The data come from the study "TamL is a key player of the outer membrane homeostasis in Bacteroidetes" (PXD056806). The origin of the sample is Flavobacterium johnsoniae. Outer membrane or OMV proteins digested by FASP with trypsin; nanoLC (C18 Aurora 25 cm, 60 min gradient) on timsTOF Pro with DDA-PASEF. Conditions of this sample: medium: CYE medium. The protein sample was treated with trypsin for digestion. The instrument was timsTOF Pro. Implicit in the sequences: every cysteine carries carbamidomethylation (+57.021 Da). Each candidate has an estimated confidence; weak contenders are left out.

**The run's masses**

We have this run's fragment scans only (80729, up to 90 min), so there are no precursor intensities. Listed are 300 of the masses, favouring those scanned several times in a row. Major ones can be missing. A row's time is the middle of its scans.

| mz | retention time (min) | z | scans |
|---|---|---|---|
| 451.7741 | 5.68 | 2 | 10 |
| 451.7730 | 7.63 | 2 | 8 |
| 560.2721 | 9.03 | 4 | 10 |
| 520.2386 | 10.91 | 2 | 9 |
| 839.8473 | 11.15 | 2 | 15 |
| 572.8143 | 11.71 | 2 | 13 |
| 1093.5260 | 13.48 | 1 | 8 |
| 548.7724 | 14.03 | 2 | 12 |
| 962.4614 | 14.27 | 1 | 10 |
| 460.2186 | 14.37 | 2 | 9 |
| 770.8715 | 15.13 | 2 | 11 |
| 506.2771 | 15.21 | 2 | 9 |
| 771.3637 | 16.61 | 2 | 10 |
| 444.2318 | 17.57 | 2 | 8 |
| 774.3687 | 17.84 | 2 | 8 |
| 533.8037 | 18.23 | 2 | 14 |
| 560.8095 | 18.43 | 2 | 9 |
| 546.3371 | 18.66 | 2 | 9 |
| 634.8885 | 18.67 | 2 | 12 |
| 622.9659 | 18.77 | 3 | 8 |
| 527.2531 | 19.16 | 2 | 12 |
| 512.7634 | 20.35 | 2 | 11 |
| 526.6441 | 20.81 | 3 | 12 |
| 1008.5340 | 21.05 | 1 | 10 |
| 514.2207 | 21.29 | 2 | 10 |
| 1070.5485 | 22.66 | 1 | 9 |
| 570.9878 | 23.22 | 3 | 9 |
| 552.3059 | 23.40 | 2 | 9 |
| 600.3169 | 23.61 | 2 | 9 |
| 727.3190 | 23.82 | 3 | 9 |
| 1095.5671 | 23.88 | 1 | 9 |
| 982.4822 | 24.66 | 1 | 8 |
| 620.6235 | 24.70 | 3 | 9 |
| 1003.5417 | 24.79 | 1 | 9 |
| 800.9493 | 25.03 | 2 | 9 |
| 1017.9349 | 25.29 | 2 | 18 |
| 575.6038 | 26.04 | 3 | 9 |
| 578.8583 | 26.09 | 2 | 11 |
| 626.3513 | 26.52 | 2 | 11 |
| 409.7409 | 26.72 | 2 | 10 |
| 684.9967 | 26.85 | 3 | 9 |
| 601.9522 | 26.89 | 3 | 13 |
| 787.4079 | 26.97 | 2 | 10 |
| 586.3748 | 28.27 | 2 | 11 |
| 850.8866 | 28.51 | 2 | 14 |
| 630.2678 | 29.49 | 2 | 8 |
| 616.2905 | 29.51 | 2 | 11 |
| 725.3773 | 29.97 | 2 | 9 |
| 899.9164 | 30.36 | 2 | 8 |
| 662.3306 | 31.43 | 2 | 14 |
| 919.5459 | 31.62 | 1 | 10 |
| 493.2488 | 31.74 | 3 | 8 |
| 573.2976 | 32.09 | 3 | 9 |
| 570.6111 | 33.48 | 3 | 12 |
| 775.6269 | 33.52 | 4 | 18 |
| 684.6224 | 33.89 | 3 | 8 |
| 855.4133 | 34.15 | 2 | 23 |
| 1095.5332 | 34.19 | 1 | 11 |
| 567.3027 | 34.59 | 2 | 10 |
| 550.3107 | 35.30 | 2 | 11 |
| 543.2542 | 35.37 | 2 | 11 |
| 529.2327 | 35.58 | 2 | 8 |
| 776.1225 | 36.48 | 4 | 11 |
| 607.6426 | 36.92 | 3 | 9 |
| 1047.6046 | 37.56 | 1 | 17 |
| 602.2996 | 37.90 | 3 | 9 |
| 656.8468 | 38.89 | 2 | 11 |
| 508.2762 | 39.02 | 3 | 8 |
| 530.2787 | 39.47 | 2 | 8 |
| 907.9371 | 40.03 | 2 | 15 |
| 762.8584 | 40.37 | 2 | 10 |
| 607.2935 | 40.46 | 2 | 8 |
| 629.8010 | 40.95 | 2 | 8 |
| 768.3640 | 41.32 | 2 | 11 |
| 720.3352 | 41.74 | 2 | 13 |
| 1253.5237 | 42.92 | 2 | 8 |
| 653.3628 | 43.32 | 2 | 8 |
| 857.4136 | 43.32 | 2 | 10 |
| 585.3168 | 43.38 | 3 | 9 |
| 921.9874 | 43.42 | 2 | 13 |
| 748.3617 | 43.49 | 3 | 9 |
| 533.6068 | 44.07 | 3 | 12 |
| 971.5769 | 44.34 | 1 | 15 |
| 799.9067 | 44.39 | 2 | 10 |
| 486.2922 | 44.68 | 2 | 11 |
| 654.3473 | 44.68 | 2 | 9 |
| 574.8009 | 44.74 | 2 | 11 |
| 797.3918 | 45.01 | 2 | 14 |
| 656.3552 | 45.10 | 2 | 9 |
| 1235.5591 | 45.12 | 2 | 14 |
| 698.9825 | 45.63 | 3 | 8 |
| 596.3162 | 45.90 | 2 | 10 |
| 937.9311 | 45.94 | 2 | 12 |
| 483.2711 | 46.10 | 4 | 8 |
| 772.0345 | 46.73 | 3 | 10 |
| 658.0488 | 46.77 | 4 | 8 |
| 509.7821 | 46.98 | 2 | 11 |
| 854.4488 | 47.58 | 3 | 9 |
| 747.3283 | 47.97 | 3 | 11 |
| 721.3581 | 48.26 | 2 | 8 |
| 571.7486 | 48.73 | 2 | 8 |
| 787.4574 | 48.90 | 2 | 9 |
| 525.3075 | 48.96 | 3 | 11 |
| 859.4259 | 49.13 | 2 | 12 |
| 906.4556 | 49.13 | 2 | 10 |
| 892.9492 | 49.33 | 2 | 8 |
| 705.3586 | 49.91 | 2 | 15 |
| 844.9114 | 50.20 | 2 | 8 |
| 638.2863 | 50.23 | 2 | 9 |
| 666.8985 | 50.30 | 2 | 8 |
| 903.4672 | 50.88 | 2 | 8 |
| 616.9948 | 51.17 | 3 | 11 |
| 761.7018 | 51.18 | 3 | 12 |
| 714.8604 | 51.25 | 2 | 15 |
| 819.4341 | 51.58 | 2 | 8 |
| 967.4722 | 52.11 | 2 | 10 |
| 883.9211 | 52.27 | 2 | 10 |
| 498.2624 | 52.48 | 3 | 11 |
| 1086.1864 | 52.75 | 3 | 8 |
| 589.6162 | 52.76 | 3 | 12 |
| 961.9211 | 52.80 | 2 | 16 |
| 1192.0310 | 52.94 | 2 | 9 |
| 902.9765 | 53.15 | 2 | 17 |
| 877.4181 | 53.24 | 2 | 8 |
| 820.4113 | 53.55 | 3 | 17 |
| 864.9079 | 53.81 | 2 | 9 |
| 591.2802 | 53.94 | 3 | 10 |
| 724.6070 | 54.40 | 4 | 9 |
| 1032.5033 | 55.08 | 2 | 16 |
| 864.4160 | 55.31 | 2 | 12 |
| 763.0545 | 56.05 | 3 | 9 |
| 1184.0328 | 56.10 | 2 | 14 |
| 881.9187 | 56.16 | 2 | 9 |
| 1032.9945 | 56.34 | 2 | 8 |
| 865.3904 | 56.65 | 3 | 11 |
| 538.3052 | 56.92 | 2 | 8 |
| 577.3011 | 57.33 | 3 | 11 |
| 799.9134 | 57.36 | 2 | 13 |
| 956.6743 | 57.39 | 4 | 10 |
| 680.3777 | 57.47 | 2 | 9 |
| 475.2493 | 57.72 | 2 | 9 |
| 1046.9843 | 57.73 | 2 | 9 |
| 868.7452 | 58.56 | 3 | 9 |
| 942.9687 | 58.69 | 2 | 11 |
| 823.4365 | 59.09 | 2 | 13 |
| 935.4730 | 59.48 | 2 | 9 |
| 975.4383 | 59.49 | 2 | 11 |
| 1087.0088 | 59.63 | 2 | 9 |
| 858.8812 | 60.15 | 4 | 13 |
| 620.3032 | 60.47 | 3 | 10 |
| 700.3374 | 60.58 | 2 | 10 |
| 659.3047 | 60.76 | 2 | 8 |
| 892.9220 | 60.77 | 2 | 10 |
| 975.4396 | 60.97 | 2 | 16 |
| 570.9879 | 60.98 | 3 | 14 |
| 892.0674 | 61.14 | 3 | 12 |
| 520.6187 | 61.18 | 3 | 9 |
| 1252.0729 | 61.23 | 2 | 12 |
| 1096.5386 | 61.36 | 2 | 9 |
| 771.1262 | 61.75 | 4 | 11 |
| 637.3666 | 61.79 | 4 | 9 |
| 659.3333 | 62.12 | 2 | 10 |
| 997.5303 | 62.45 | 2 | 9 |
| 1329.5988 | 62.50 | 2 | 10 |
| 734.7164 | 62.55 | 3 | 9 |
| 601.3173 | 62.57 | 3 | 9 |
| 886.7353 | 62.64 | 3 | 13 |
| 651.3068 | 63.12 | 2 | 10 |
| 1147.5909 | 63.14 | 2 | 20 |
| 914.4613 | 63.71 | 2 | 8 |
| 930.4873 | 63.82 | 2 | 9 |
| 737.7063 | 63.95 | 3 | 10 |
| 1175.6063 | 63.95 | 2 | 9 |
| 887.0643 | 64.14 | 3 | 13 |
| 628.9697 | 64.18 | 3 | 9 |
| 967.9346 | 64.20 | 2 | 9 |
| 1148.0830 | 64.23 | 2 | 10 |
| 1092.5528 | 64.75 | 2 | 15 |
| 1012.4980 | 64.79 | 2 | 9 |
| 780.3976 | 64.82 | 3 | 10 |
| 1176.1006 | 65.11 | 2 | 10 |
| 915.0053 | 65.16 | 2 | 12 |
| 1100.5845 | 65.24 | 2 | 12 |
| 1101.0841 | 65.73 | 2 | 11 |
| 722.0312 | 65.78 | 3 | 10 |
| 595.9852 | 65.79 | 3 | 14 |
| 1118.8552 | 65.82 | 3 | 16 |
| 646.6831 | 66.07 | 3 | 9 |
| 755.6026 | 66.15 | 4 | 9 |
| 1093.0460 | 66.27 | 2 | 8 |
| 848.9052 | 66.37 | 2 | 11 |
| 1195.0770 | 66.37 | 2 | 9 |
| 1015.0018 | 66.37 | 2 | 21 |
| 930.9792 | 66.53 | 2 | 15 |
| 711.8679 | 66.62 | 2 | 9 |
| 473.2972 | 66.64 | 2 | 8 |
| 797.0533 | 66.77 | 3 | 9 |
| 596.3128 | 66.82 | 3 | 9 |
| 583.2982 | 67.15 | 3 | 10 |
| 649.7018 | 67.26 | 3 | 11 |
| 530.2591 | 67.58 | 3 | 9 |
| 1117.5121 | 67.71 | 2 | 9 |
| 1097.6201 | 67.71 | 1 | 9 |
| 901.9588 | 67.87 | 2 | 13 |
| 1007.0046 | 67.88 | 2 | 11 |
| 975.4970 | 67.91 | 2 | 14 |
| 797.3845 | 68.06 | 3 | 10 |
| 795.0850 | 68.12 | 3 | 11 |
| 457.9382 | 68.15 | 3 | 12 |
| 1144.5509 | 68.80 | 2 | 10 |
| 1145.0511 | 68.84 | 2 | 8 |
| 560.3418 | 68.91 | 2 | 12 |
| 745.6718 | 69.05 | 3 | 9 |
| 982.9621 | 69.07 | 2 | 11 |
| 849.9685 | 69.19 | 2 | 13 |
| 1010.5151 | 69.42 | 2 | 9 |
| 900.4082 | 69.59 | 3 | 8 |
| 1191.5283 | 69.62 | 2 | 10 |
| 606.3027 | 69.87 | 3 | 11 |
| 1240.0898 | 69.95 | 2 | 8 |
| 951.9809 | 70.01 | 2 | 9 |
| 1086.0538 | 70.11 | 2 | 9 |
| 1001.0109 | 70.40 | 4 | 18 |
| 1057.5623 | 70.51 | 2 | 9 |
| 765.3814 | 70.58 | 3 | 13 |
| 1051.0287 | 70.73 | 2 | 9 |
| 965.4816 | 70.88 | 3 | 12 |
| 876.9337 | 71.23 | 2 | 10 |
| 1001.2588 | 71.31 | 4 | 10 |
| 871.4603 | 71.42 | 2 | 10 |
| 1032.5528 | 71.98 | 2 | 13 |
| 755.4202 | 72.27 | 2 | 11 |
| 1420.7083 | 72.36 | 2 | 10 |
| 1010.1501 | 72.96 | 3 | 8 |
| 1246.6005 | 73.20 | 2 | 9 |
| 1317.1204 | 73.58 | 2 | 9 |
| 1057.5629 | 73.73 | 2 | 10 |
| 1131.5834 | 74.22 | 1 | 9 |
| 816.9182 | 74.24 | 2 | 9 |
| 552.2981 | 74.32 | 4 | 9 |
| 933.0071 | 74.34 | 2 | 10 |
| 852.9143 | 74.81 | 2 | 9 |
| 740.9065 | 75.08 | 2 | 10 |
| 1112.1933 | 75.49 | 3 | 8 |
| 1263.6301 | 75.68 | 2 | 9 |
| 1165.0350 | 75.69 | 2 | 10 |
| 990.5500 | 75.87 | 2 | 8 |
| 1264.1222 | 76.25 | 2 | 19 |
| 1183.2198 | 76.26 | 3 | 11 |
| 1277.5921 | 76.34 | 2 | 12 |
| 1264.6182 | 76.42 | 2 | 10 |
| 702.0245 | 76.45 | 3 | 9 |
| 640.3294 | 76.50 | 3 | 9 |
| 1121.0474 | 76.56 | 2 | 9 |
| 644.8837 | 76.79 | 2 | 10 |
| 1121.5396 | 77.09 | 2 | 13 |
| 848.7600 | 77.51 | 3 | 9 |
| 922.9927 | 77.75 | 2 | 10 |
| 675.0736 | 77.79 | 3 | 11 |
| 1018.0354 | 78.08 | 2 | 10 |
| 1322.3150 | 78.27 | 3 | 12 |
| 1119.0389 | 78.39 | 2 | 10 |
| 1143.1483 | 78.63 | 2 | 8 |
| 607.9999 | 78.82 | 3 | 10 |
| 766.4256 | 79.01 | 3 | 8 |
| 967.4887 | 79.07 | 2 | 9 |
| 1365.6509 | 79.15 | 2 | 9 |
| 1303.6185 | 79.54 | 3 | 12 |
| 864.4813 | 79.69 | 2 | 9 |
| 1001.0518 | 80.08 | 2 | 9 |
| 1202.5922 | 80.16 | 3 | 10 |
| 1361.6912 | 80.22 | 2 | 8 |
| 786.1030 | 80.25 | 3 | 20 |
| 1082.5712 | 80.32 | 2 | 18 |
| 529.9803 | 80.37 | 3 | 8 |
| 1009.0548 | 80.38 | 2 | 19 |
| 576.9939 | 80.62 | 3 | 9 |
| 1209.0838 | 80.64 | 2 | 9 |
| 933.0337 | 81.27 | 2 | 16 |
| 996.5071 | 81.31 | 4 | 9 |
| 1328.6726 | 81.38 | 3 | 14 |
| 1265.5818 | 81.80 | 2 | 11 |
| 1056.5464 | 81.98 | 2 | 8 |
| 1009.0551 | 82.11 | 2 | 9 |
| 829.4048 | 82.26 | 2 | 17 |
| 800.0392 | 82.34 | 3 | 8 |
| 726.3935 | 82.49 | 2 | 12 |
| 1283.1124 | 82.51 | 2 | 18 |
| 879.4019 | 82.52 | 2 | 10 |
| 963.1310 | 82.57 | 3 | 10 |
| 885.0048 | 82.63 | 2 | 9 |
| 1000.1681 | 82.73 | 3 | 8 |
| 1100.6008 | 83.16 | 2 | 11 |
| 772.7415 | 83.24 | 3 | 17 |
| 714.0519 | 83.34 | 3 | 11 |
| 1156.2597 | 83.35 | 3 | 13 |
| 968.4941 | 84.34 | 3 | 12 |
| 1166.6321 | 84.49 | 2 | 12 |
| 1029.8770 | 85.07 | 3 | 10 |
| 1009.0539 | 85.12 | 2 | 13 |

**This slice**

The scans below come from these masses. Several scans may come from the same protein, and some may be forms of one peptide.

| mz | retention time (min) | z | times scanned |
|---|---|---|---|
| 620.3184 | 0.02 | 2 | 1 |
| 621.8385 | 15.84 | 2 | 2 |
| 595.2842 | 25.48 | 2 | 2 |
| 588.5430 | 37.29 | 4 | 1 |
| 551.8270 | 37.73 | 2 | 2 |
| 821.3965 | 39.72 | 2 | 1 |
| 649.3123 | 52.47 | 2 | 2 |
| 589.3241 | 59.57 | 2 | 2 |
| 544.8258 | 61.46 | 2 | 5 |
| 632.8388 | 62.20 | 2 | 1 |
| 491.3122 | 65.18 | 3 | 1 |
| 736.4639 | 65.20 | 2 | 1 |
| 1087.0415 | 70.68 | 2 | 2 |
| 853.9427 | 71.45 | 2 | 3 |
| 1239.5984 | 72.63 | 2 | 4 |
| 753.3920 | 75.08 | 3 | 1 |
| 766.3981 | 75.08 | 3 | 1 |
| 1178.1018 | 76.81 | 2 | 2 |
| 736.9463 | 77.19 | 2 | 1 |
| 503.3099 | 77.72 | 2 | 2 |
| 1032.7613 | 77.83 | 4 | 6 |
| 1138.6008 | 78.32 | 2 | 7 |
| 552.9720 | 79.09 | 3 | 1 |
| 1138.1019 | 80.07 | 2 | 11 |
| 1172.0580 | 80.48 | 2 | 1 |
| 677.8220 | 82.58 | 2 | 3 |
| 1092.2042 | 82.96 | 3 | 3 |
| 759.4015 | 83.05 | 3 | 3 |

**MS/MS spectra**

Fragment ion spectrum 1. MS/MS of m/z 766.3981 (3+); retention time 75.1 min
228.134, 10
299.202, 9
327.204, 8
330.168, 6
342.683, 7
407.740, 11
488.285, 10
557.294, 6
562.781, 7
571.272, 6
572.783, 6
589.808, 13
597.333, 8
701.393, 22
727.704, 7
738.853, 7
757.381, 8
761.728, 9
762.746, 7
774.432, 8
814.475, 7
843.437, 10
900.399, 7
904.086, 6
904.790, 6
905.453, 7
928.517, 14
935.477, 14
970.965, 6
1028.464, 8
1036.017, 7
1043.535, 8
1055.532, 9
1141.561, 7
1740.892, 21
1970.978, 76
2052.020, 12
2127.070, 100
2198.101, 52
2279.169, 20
Fragment assignments: nothing assigned
Peptide: no peptide assigned

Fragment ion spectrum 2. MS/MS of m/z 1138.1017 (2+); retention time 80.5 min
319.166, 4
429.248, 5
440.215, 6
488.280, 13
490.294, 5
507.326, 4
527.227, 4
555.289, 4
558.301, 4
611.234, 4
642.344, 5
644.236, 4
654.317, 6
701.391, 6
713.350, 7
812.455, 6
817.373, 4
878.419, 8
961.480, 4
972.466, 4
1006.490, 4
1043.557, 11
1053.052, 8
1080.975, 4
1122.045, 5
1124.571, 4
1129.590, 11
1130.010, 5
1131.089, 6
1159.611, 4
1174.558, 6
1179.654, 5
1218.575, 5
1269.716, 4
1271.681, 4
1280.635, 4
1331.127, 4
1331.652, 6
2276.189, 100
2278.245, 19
Fragment assignments: 488.280 [y5] | 701.391 [y7] | 1043.557 [y10] | 1269.716 [y12] | 1053.052 [y20²⁺] | 878.419 [b9] | 1006.490 [b10] | 713.350 [b8-H2O] | 1129.590 [precursor-NH3²⁺]
Peptide: VAGVTESSFQLIDNINVGGQVK [fairly confident]
Protein: Lipocalin-like domain-containing protein (SAMN05444388_103242, A0A1M5KWN4)

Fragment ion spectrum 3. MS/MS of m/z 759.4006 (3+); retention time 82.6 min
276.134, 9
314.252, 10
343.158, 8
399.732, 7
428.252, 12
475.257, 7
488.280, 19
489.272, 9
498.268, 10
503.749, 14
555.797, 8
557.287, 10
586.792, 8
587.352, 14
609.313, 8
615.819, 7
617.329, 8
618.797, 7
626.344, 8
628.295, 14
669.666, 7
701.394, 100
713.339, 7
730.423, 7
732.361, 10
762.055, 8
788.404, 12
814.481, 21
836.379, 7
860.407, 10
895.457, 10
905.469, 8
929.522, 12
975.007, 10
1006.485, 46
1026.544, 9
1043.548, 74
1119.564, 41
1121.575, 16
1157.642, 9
Fragment assignments: 488.280 [y5] | 587.352 [y6] | 701.394 [y7] | 814.481 [y8] | 1043.548 [y10] | 975.007 [y18²⁺] | 428.252 [b5] | 557.287 [b6] | 1006.485 [b10] | 1119.564 [b11] | 713.339 [b8-H2O] | 860.407 [b9-H2O] | 276.134 [FQ internal]
Peptide: VAGVTESSFQLIDNINVGGQVK via the M+1 peak [fairly confident]
Protein: Lipocalin-like domain-containing protein (SAMN05444388_103242, A0A1M5KWN4)

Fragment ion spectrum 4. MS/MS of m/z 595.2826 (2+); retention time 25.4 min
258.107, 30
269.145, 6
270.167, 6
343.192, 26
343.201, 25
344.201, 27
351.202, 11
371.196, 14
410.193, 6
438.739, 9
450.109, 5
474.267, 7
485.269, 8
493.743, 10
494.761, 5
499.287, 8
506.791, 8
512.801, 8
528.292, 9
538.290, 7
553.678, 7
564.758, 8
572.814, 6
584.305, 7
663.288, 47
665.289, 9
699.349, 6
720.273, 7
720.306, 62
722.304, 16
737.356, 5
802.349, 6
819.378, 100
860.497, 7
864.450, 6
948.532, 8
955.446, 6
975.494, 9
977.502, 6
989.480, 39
Fragment assignments: 663.288 [y6] | 720.306 [y7] | 819.378 [y8] | 410.193 [y8²⁺] | 989.480 [y10] | 258.107 [b3] | 371.196 [b4] | 584.305 [b7] | 802.349 [y8-NH3] | 343.201 [a4]
Peptide: AEGIVGGNAMDR [confident]
Protein: SusC-like TonB-dependent receptor (Fjoh_2043, A5FI95)

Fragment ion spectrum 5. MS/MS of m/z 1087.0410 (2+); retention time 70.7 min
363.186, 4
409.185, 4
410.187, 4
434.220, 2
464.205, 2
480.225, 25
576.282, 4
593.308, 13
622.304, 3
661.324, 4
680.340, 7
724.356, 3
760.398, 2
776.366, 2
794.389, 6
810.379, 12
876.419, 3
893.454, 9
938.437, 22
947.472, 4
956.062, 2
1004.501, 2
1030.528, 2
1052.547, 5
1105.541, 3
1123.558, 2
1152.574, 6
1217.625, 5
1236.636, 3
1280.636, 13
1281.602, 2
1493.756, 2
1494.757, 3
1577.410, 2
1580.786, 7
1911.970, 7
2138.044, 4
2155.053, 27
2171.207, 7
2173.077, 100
Fragment assignments: 363.186 [y3] | 434.220 [y4] | 622.304 [y6] | 810.379 [y8] | 938.437 [y9] | 1152.574 [y11] | 1280.636 [y12] | 1493.756 [y14] | 1580.786 [y15] | 1911.970 [y18] | 409.185 [b3] | 480.225 [b4] | 593.308 [b5] | 680.340 [b6] | 794.389 [b7] | 893.454 [b8] | 947.472 [y18-H2O²⁺] | 576.282 [b5-NH3] | 776.366 [b7-H2O] | 876.419 [b8-NH3] | 1004.501 [b9-NH3] | 1105.541 [b10-NH3] | 1217.625 [b11-H2O] | 2173.077 [precursor] | 1494.757 [y14 13C]
Peptide: NFFALSNVQTIQSTSTASEK [confident]
Protein: SusC-like TonB-dependent receptor (Fjoh_2043, A5FI95)

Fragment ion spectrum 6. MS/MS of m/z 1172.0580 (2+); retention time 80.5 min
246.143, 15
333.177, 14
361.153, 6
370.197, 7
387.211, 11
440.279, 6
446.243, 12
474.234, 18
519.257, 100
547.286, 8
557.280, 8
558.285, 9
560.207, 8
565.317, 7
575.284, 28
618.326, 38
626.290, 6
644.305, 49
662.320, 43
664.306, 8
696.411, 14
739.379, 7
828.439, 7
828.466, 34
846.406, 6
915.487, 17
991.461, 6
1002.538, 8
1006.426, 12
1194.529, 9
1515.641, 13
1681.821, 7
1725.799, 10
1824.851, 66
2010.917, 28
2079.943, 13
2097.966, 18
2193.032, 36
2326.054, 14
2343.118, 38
Fragment assignments: 246.143 [y2] | 333.177 [y3] | 519.257 [y4] | 618.326 [y5] | 828.466 [y7] | 915.487 [y8] | 1002.538 [y9] | 1681.821 [y15] | 361.153 [b4] | 474.234 [b5] | 575.284 [b6] | 662.320 [b7] | 846.406 [b9] | 1006.426 [b10] | 1194.529 [b12] | 1515.641 [b15] | 1725.799 [b17] | 1824.851 [b18] | 2010.917 [b19] | 2097.966 [b20] | 557.280 [b6-H2O] | 644.305 [b7-H2O] | 2079.943 [b20-H2O] | 2193.032 [b21-H2O] | 446.243 [a5] | 696.411 [PIVWSI internal]
Peptide: GTMALTSPSCTSFSSPIVWSIN [confident]
Protein: Lipocalin-like domain-containing protein (SAMN05444388_103242, A0A1M5KWN4)

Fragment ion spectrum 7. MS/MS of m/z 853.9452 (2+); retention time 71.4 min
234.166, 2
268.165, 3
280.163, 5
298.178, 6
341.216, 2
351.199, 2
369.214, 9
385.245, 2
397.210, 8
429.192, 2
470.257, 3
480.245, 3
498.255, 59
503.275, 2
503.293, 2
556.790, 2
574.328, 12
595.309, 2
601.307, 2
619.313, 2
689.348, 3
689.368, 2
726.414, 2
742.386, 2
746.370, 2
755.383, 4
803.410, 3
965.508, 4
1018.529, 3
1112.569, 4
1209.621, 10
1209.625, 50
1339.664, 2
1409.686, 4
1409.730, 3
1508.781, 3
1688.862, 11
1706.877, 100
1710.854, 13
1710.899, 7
Fragment assignments: 503.293 [y4] | 574.328 [y5] | 689.368 [y6] | 965.508 [y8] | 1112.569 [y9] | 556.790 [y9²⁺] | 1209.625 [y10] | 1409.686 [y12] | 1508.781 [y13] | 803.410 [y14²⁺] | 298.178 [b3] | 369.214 [b4] | 498.255 [b5] | 595.309 [b6] | 742.386 [b7] | 1018.529 [b9] | 746.370 [y13-NH3²⁺] | 280.163 [b3-H2O] | 351.199 [b4-H2O] | 480.245 [b5-H2O] | 341.216 [a4] | 1706.877 [precursor] | 268.165 [PVA internal] | 397.210 [PVAE internal]
Peptide: TPVAEPFIYDATNIR [confident]
Protein: SusC-like TonB-dependent receptor (Fjoh_2043, A5FI95)

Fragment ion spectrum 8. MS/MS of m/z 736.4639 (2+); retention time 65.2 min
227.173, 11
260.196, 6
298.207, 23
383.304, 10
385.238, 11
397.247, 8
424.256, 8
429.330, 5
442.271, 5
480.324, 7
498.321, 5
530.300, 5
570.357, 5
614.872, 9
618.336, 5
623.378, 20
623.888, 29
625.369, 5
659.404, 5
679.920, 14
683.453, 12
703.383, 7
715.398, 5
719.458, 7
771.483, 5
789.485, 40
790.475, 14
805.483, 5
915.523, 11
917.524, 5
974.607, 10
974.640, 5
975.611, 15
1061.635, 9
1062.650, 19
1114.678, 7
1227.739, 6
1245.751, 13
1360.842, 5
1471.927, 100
Fragment assignments: 260.196 [y2] | 789.485 [y7] | 974.607 [y9] | 1061.635 [y10] | 1245.751 [y12] | 623.378 [y12²⁺] | 679.920 [y13²⁺] | 227.173 [b2] | 298.207 [b3] | 498.321 [b5] | 683.453 [b7] | 1227.739 [y12-H2O] | 614.872 [y12-NH3²⁺] | 480.324 [b5-H2O] | 1471.927 [precursor]
Peptide: ILAISGKPGLYVLK [confident]
Protein: Uncharacterized protein (Fjoh_2533, A5FGV6)

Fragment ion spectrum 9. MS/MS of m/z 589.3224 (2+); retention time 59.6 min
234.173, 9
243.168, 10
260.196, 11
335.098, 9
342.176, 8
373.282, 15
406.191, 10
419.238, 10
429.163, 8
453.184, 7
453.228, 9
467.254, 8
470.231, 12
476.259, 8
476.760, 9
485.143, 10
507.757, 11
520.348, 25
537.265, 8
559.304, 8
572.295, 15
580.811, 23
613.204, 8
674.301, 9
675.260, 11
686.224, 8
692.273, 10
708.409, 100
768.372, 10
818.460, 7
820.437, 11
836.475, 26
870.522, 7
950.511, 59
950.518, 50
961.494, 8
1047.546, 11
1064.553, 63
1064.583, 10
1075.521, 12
Fragment assignments: 260.196 [y2] | 373.282 [y3] | 520.348 [y4] | 708.409 [y6] | 836.475 [y7] | 950.511 [y8] | 1064.553 [y9] | 342.176 [b3] | 470.231 [b4] | 243.168 [y2-NH3] | 580.811 [precursor-NH3²⁺]
Peptide: INNQGMFILK [confident]
Protein: Lipocalin-like domain-containing protein (SAMN05444388_103242, A0A1M5KWN4)

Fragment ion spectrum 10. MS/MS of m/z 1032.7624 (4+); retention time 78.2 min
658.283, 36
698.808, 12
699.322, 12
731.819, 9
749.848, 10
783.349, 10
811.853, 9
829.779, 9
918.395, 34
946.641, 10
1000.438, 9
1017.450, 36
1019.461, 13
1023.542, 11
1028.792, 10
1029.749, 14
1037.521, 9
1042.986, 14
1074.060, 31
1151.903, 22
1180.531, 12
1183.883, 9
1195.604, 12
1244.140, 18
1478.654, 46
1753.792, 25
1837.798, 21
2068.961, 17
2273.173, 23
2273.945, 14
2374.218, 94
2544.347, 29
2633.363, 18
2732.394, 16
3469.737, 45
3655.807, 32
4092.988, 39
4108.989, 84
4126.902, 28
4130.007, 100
Fragment assignments: nothing assigned
Peptide: no confident match
A peptide near this m/z would explain some peaks: TGAGNAADPYVYNTTSGITQTSSINSHDWFGALINLNKK, charge 4, m/z 1032.51; its peaks: 658.283 [b8] | 918.395 [b10] | 1180.531 [b12] | 1753.792 [b18] | 2273.173 [y20] | 2374.218 [y21] | 2732.394 [y25] | 3469.737 [y31] | 3655.807 [y33]

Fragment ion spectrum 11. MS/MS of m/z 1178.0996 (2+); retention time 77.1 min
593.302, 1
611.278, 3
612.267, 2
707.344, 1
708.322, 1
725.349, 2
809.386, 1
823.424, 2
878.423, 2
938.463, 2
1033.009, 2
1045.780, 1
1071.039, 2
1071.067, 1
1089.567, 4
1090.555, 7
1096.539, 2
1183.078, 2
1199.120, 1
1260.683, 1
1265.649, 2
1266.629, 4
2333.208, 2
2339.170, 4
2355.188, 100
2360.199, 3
Fragment assignments: 593.302 [y5] | 707.344 [y6] | 1089.567 [y10] | 612.267 [b6] | 725.349 [b7] | 938.463 [b9] | 1096.539 [b11] | 1266.629 [b13] | 708.322 [b7-NH3] | 2355.188 [precursor]
Peptide: DPN[Deamidated]GNIIVNSAGIPLATNGFDVR [leaning] or DPNGN[Deamidated]IIVNSAGIPLATNGFDVR [doubtful]
Protein: SusC-like TonB-dependent receptor (Fjoh_2043, A5FI95), if the peptide is right

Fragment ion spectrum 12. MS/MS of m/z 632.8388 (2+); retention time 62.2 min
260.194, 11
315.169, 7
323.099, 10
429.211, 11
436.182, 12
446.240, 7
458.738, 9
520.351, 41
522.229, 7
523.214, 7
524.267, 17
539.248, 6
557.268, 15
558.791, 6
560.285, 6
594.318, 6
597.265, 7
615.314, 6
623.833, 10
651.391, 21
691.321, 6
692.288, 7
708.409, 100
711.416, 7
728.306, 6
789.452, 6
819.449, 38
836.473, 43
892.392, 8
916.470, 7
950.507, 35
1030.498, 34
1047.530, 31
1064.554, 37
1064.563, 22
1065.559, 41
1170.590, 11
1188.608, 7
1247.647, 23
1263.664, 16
Against scan 9, this peptide measures about 87.03 Da heavier. Shared peaks include scan 9's y2, y4, y6, y7, y8 and y9. Shifted by that mass: scan 9's b3 to 429.211 (b4 here), b4 to 557.268 (b5 here).
Fragment assignments: 260.194 [y2] | 520.351 [y4] | 651.391 [y5] | 708.409 [y6] | 836.473 [y7] | 950.507 [y8] | 1064.554 [y9] | 315.169 [b3] | 429.211 [b4] | 557.268 [b5] | 892.392 [b8] | 819.449 [y7-NH3] | 1047.530 [y9-NH3] | 524.267 [y9-NH3²⁺] | 539.248 [b5-H2O] | 597.265 [b6-NH3] | 728.306 [b7-NH3] | 623.833 [precursor-H2O²⁺] | 1065.559 [y9 13C]
Peptide: SINNQGMFILK [confident]
Protein: Lipocalin-like domain-containing protein (SAMN05444388_103242, A0A1M5KWN4)

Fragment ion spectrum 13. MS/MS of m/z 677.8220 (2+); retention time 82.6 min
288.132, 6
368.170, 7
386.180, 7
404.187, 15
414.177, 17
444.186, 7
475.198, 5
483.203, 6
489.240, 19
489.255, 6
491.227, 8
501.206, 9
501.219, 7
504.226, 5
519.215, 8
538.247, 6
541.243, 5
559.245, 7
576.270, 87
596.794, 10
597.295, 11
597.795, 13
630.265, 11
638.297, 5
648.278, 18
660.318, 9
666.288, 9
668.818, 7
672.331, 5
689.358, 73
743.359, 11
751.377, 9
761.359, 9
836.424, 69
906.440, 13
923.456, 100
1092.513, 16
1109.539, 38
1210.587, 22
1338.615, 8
Fragment assignments: 489.240 [y4] | 576.270 [y5] | 689.358 [y6] | 836.424 [y7] | 923.456 [y8] | 1109.539 [y9] | 1210.587 [y10] | 519.215 [b5] | 666.288 [b6] | 559.245 [y5-NH3] | 672.331 [y6-NH3] | 906.440 [y8-NH3] | 1092.513 [y9-NH3] | 596.794 [y10-H2O²⁺] | 414.177 [b4-H2O] | 501.206 [b5-H2O] | 648.278 [b6-H2O] | 761.359 [b7-H2O] | 491.227 [a5] | 638.297 [a6] | 668.818 [precursor-H2O²⁺] | 288.132 [TW internal] | 597.295 [y10-H2O²⁺ 13C] | 597.795 [y10-H2O²⁺ 13C2]
Peptide: GSTWSFISNNNK [confident]
Protein: Lipocalin-like domain-containing protein (SAMN05444388_103242, A0A1M5KWN4)

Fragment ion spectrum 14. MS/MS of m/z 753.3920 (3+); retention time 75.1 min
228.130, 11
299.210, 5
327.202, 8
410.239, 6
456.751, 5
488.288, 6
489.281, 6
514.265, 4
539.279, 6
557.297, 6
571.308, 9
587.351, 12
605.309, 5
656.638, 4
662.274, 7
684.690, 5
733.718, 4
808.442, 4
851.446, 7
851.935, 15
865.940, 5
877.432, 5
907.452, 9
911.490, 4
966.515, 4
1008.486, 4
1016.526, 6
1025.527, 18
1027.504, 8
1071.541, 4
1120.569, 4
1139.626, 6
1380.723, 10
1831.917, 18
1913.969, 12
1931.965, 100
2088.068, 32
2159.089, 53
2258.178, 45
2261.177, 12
Fragment assignments: 488.288 [y5] | 587.351 [y6] | 911.490 [y9] | 1139.626 [y11] | 1380.723 [y13] | 851.446 [y16²⁺] | 1931.965 [y18] | 2088.068 [y20] | 2159.089 [y21] | 228.130 [b3] | 327.202 [b4] | 557.297 [b6] | 907.452 [y17-NH3²⁺] | 1913.969 [y18-H2O] | 1071.541 [y21-NH3²⁺] | 410.239 [b5-H2O] | 539.279 [b6-H2O]
Peptide: VAGVTESSFQLIDNIN[Ammonia-loss]VGGQVK [doubtful] or VAGVTESSFQLIDN[Ammonia-loss]INVGGQVK [doubtful] or VAGVTESSFQ[Ammonia-loss]LIDNINVGGQVK [doubtful]
Protein: Lipocalin-like domain-containing protein (SAMN05444388_103242, A0A1M5KWN4), if the peptide is right

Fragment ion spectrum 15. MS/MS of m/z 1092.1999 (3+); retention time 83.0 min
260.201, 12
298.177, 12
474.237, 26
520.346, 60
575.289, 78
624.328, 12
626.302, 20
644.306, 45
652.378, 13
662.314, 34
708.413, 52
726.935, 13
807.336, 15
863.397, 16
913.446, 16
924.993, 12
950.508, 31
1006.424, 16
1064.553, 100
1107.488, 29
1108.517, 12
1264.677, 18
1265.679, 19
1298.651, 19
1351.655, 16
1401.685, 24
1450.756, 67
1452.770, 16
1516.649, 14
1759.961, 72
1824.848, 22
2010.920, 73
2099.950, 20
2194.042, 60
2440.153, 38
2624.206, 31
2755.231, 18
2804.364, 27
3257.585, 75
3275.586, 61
Compared with scan 6, this peptide measures about 931.48 Da heavier. Recurring here: scan 6's b5, b6, b7, b10, b18 and b19. Shifted by that mass: scan 6's y3 to 1264.677 (y11 here), y4 to 1450.756 (y12 here), y7 to 1759.961 (y15 here).
Fragment assignments: 260.201 [y2] | 520.346 [y4] | 708.413 [y6] | 950.508 [y8] | 1064.553 [y9] | 1264.677 [y11] | 1450.756 [y12] | 1759.961 [y15] | 474.237 [b5] | 575.289 [b6] | 662.314 [b7] | 1006.424 [b10] | 1107.488 [b11] | 1824.848 [b18] | 2010.920 [b19] | 2624.206 [b25] | 2755.231 [b26] | 624.328 [y11-NH3²⁺] | 1298.651 [y23-NH3²⁺] | 644.306 [b7-H2O] | 298.177 [SPI internal] | 1265.679 [y11 13C]
Peptide: GTMALTSPSCTSFSSPIVWSINNQGMFILK [fairly confident]
Protein: Lipocalin-like domain-containing protein (SAMN05444388_103242, A0A1M5KWN4)

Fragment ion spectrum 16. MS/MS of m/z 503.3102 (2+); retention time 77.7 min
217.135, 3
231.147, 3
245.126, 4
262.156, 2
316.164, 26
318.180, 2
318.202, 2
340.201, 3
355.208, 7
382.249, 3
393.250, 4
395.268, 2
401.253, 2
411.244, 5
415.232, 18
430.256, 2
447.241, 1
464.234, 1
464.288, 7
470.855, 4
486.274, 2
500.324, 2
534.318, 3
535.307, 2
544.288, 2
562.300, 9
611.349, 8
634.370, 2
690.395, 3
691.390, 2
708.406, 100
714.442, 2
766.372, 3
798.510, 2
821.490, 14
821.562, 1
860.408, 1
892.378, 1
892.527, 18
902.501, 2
Fragment assignments: nothing assigned
Peptide: unassigned

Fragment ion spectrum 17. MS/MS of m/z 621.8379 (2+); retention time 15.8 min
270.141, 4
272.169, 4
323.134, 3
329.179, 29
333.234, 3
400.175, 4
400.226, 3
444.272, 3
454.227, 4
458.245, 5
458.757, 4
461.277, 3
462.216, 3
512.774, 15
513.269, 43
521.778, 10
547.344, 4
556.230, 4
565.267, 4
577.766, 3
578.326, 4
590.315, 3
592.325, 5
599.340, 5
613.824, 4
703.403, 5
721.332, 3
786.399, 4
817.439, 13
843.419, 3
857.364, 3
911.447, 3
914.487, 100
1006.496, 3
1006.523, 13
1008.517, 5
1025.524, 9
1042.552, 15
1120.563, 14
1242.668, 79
Fragment assignments: 461.277 [y4] | 590.315 [y5] | 703.403 [y6] | 817.439 [y7] | 914.487 [y8] | 1042.552 [y9] | 521.778 [y9²⁺] | 578.326 [y10²⁺] | 329.179 [b3] | 911.447 [b8] | 400.226 [y7-H2O²⁺] | 1025.524 [y9-NH3] | 512.774 [y9-H2O²⁺] | 513.269 [y9-NH3²⁺] | 1242.668 [precursor] | 454.227 [PNLE internal]
Peptide: SIQPNLEEGKK [confident]
Protein: Hypothetical lipoprotein (Fjoh_1666, A5FJC3)

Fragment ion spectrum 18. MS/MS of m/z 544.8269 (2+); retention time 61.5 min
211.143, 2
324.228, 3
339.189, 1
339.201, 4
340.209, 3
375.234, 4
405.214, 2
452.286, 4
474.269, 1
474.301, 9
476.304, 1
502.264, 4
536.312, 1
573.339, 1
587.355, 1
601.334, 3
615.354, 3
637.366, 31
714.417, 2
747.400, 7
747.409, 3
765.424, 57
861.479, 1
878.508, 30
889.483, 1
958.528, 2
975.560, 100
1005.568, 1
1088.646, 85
Fragment assignments: 375.234 [y3] | 474.301 [y4] | 637.366 [y5] | 765.424 [y6] | 878.508 [y7] | 975.560 [y8] | 211.143 [b2] | 324.228 [b3] | 452.286 [b4] | 615.354 [b5] | 714.417 [b6] | 747.409 [y6-H2O] | 861.479 [y7-NH3] | 958.528 [y8-NH3] | 587.355 [a5] | 536.312 [precursor-NH3²⁺] | 1088.646 [precursor] | 339.201 [PIQ internal] | 405.214 [IQY internal] | 502.264 [PIQY internal] | 601.334 [PIQYV internal]
Peptide: IPIQYVLSR [confident]
Protein: Kappa-casein (CSN3, P02668, Bos taurus), a common contaminant

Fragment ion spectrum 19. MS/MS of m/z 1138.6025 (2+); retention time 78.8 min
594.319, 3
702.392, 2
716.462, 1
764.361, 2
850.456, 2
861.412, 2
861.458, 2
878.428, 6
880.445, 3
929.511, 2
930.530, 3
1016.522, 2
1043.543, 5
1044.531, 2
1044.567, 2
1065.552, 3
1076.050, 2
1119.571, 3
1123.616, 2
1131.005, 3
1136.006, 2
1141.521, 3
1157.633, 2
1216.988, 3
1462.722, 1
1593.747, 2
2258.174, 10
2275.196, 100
Fragment assignments: 929.511 [y9] | 1044.531 [y10] | 1157.633 [y11] | 878.428 [b9] | 1119.571 [b11] | 1462.722 [b14] | 1016.522 [y19-NH3²⁺]
Peptide: VAGVTESSFQLIDN[Deamidated]INVGGQVK [doubtful] or VAGVTESSFQLIDNIN[Deamidated]VGGQVK [doubtful] or VAGVTESSFQLIDNINVGGQ[Deamidated]VK [doubtful]
Protein: Lipocalin-like domain-containing protein (SAMN05444388_103242, A0A1M5KWN4), if the peptide is right

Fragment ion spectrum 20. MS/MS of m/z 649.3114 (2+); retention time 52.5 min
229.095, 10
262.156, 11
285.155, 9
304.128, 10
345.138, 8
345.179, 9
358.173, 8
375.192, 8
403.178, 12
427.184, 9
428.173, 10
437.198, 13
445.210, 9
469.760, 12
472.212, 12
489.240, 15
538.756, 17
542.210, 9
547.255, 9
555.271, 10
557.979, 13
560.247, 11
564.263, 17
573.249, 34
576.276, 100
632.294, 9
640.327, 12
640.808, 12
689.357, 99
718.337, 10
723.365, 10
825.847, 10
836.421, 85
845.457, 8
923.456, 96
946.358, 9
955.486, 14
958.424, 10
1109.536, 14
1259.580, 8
Relative to scan 13, the neutral mass is about 57.02 Da lighter. Shared peaks include that scan's y4, y5, y6, y7, y8 and y9.
Fragment assignments: 489.240 [y4] | 576.276 [y5] | 689.357 [y6] | 345.179 [y6²⁺] | 836.421 [y7] | 923.456 [y8] | 1109.536 [y9] | 555.271 [y9²⁺] | 358.173 [y3-NH3] | 472.212 [y4-NH3]
Peptide: STWSFISNNNK [confident]
Protein: Lipocalin-like domain-containing protein (SAMN05444388_103242, A0A1M5KWN4)

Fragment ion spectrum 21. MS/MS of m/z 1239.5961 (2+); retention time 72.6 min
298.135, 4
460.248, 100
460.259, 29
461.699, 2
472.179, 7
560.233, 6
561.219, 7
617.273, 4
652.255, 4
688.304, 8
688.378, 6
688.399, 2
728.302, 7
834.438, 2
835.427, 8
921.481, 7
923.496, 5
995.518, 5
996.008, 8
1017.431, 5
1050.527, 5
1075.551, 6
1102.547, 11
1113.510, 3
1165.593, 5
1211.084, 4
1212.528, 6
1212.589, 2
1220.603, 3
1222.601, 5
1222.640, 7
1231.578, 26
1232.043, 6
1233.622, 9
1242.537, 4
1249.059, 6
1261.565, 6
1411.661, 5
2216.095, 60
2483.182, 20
Fragment assignments: 460.248 [y4] | 834.438 [y7] | 921.481 [y8] | 1050.527 [y9] | 1220.603 [y11] | 995.518 [y20²⁺] | 2216.095 [y22] | 560.233 [b5] | 688.304 [b7] | 1017.431 [b11] | 1411.661 [b15-NH3]
Peptide: FDPEAGAGTGNLQGIESFNIPSTR [fairly confident]
Protein: SusC-like TonB-dependent receptor (Fjoh_2043, A5FI95)

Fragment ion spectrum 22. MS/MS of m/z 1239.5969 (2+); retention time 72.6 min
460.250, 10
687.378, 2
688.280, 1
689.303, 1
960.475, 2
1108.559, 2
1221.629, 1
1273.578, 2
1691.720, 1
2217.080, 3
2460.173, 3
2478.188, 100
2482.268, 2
Fragment assignments: 460.250 [y4] | 687.378 [y6] | 1108.559 [y22²⁺] | 2478.188 [precursor]
Peptide: FDPEAGAGTGNLQGIESFNIPSTR [tentative]
Protein: SusC-like TonB-dependent receptor (Fjoh_2043, A5FI95), if the peptide is right

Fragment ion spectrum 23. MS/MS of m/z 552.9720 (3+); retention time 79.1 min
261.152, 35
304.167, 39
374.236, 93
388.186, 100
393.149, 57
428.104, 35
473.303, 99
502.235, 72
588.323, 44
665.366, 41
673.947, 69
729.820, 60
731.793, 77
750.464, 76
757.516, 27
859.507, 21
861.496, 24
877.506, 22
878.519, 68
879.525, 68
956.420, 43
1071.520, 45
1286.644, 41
Fragment assignments: 261.152 [y2] | 374.236 [y3] | 473.303 [y4] | 877.506 [y7] | 388.186 [b3-NH3]
Peptide: KEFDIFQYLVLNK [fairly confident]
Protein: DNA-binding response regulator, OmpR family, contains REC and winged-helix (WHTH) domain (SAMN05444388_101308, A0A1M6RA59)

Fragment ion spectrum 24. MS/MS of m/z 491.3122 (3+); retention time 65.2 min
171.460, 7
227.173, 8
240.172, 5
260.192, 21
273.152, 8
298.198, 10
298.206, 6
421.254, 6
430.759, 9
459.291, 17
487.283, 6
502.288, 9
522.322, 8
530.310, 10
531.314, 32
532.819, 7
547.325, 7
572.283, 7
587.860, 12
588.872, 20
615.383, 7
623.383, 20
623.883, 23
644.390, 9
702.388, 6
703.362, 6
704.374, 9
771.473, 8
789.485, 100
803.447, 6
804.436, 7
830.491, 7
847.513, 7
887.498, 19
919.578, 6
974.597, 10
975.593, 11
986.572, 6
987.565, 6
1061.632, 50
Same neutral mass as scan 8, at another charge and at about the same time. Recurring here: scan 8's b2, b3, y2, y7, y9, y10 and y12²⁺.
Fragment assignments: 260.192 [y2] | 522.322 [y4] | 789.485 [y7] | 459.291 [y8²⁺] | 974.597 [y9] | 1061.632 [y10] | 531.314 [y10²⁺] | 587.860 [y11²⁺] | 623.383 [y12²⁺] | 227.173 [b2] | 298.206 [b3] | 273.152 [SGK internal] | 623.883 [y12²⁺ 13C] | 975.593 [y9 13C]
Peptide: ILAISGKPGLYVLK [confident]
Protein: Uncharacterized protein (Fjoh_2533, A5FGV6)

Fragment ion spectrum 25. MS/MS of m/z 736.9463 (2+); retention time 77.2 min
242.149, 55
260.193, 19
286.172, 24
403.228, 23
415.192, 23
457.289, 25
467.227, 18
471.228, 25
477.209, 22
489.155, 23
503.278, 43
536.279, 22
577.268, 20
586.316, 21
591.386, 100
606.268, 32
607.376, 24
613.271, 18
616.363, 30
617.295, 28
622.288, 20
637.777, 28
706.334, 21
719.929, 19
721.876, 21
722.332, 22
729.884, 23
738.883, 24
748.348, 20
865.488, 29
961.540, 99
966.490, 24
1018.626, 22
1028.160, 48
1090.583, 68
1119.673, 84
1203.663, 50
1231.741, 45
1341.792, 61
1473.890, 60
Fragment assignments: 260.193 [y2] | 591.386 [y5] | 1231.741 [y11] | 242.149 [b2] | 607.376 [y11-H2O²⁺] | 1341.792 [y12-H2O] | 865.488 [b8-NH3] | 415.192 [TNQA internal]
Peptide: IQLTNQAIIAFIK [fairly confident]
Protein: Hypothetical lipoprotein (Fjoh_1666, A5FJC3)

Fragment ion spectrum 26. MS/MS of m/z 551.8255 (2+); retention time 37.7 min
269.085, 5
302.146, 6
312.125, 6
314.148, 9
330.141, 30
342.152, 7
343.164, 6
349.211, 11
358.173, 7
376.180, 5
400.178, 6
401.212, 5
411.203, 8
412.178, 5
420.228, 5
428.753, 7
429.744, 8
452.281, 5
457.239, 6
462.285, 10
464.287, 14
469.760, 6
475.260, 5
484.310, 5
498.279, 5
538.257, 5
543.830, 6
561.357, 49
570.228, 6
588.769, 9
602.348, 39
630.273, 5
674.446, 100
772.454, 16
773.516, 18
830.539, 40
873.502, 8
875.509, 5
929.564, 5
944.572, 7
Fragment assignments: 349.211 [y3] | 462.285 [y4] | 561.357 [y5] | 674.446 [y6] | 773.516 [y7] | 830.539 [y8] | 944.572 [y9] | 330.141 [b4] | 464.287 [y9-NH3²⁺] | 312.125 [b4-H2O] | 411.203 [b5-H2O] | 412.178 [b5-NH3] | 302.146 [a4] | 358.173 [SNGV internal]
Peptide: ASNGVIVITTK [confident]
Protein: SusC-like TonB-dependent receptor (Fjoh_2043, A5FI95)
Likely also present: ETTGILLNDK, charge 2, m/z 552.30; its peaks: 376.180 [y3] | 602.348 [y5] | 772.454 [y7] | 873.502 [y8]

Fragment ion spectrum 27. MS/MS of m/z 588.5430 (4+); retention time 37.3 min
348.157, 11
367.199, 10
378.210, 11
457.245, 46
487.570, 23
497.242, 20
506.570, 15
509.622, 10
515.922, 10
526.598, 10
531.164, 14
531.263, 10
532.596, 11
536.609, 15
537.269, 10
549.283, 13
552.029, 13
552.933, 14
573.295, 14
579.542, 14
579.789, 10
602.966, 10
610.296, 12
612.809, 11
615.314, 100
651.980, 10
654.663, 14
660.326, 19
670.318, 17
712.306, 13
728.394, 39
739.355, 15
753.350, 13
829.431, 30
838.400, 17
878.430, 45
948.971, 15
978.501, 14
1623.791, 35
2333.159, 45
Fragment assignments: 457.245 [y3] | 615.314 [y5] | 728.394 [y6] | 829.431 [y7] | 1623.791 [b15] | 610.296 [b6-H2O] | 660.326 [b12-H2O²⁺] | 753.350 [b14-NH3²⁺]
Peptide: ENKGQAISHKEDNATLSAYFK [tentative]
Protein: Uncharacterized protein (Fjoh_2533, A5FGV6), if the peptide is right

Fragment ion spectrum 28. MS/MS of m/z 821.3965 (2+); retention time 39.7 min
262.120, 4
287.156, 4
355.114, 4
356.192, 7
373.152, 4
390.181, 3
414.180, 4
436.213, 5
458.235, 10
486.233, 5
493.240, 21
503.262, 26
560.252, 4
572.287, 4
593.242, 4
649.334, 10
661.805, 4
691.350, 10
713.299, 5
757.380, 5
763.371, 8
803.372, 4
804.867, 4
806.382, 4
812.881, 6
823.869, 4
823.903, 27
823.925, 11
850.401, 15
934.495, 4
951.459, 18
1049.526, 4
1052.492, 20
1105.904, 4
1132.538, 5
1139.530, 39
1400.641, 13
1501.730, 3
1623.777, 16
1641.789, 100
Fragment assignments: 436.213 [y4] | 493.240 [y5] | 649.334 [y7] | 763.371 [y8] | 850.401 [y9] | 951.459 [y10] | 1052.492 [y11] | 1139.530 [y12] | 1400.641 [y14] | 757.380 [y15²⁺] | 356.192 [b4] | 503.262 [b5] | 691.350 [b7] | 486.233 [b5-NH3] | 572.287 [b6-H2O] | 1132.538 [b12-NH3] | 812.881 [precursor-NH3²⁺] | 1641.789 [precursor] | 262.120 [NF internal]
Peptide: AGLNFSTTSNGVGSSSR [confident]
Protein: SusC-like TonB-dependent receptor (Fjoh_2043, A5FI95)

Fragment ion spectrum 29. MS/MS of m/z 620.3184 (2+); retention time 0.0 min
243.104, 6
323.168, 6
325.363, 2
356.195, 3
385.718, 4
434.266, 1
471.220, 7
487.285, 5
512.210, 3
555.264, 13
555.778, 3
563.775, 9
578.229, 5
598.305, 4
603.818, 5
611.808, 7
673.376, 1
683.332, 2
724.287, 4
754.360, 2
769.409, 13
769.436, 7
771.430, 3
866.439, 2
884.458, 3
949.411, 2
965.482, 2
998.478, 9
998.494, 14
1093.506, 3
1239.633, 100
Fragment assignments: 487.285 [y4] | 769.409 [y7] | 884.458 [y8] | 998.494 [y9] | 563.775 [y10²⁺] | 356.195 [b3] | 471.220 [b4] | 1093.506 [b10] | 866.439 [y8-H2O] | 555.264 [y10-NH3²⁺] | 611.808 [precursor-NH3²⁺] | 1239.633 [precursor]
Peptide: IQNDPANPDKK [confident]
Protein: Hypothetical lipoprotein (Fjoh_1666, A5FJC3)

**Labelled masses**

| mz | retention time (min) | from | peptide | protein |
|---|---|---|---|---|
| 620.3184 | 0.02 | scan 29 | IQNDPANPDKK | Hypothetical lipoprotein (A5FJC3) |
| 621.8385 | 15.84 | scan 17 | SIQPNLEEGKK | Hypothetical lipoprotein (A5FJC3) |
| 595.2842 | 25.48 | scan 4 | AEGIVGGNAMDR | SusC-like TonB-dependent receptor (A5FI95) |
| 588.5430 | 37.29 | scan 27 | ENKGQAISHKEDNATLSAYFK (uncertain) | Uncharacterized protein (A5FGV6), if the peptide is right |
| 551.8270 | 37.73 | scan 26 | ASNGVIVITTK | SusC-like TonB-dependent receptor (A5FI95) |
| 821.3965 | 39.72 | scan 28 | AGLNFSTTSNGVGSSSR | SusC-like TonB-dependent receptor (A5FI95) |
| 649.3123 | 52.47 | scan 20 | STWSFISNNNK | Lipocalin-like domain-containing protein (A0A1M5KWN4) |
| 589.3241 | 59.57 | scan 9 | INNQGMFILK | Lipocalin-like domain-containing protein (A0A1M5KWN4) |
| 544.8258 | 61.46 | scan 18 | IPIQYVLSR | CSN3 of Bos taurus, a contaminant |
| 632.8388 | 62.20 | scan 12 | SINNQGMFILK | Lipocalin-like domain-containing protein (A0A1M5KWN4) |
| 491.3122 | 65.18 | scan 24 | ILAISGKPGLYVLK | Uncharacterized protein (A5FGV6) |
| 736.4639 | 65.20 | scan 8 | ILAISGKPGLYVLK | Uncharacterized protein (A5FGV6) |
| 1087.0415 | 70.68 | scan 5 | NFFALSNVQTIQSTSTASEK | SusC-like TonB-dependent receptor (A5FI95) |
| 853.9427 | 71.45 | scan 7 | TPVAEPFIYDATNIR | SusC-like TonB-dependent receptor (A5FI95) |
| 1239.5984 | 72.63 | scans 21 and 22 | FDPEAGAGTGNLQGIESFNIPSTR | SusC-like TonB-dependent receptor (A5FI95) |
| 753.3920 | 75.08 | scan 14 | VAGVTESSFQLIDNIN[Ammonia-loss]VGGQVK (only a guess) | Lipocalin-like domain-containing protein (A0A1M5KWN4), if the peptide is right |
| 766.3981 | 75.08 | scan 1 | not assigned | - |
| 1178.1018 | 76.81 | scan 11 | DPN[Deamidated]GNIIVNSAGIPLATNGFDVR (uncertain) | SusC-like TonB-dependent receptor (A5FI95), if the peptide is right |
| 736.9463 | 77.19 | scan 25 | IQLTNQAIIAFIK | Hypothetical lipoprotein (A5FJC3) |
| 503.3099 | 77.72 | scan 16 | not assigned | - |
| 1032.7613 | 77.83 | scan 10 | not assigned | - |
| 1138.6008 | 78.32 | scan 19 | VAGVTESSFQLIDN[Deamidated]INVGGQVK (only a guess) | Lipocalin-like domain-containing protein (A0A1M5KWN4), if the peptide is right |
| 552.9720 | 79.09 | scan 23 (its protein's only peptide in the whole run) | KEFDIFQYLVLNK | DNA-binding response regulator, OmpR family, contains REC and winged-helix (WHTH) domain (A0A1M6RA59) (rests on one peptide) |
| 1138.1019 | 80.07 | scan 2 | VAGVTESSFQLIDNINVGGQVK | Lipocalin-like domain-containing protein (A0A1M5KWN4) |
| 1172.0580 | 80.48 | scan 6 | GTMALTSPSCTSFSSPIVWSIN | Lipocalin-like domain-containing protein (A0A1M5KWN4) |
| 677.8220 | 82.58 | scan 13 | GSTWSFISNNNK | Lipocalin-like domain-containing protein (A0A1M5KWN4) |
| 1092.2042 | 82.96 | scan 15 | GTMALTSPSCTSFSSPIVWSINNQGMFILK | Lipocalin-like domain-containing protein (A0A1M5KWN4) |
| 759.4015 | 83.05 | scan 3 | VAGVTESSFQLIDNINVGGQVK via the M+1 peak | Lipocalin-like domain-containing protein (A0A1M5KWN4) |

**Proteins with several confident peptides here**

- Scans 2, 3, 6, 9, 12, 13, 15 and 20: 7 peptides of Lipocalin-like domain-containing protein (SAMN05444388_103242, A0A1M5KWN4). These scans cover residues 74-115 and 134-155 of its 165 residues. Scans 14 and 19 may belong here too.
- Scans 4, 5, 7, 21, 26 and 28: 6 peptides of SusC-like TonB-dependent receptor (Fjoh_2043, A5FI95). These scans cover residues 149-165, 238-248, 363-374, 573-592, 939-953 and 995-1018 of its 1028 residues. Scans 11 and 22 may belong here too.
- Scans 17, 25 and 29: 3 peptides of Hypothetical lipoprotein (Fjoh_1666, A5FJC3). These scans cover residues 93-103, 404-414 and 443-455 of its 468 residues.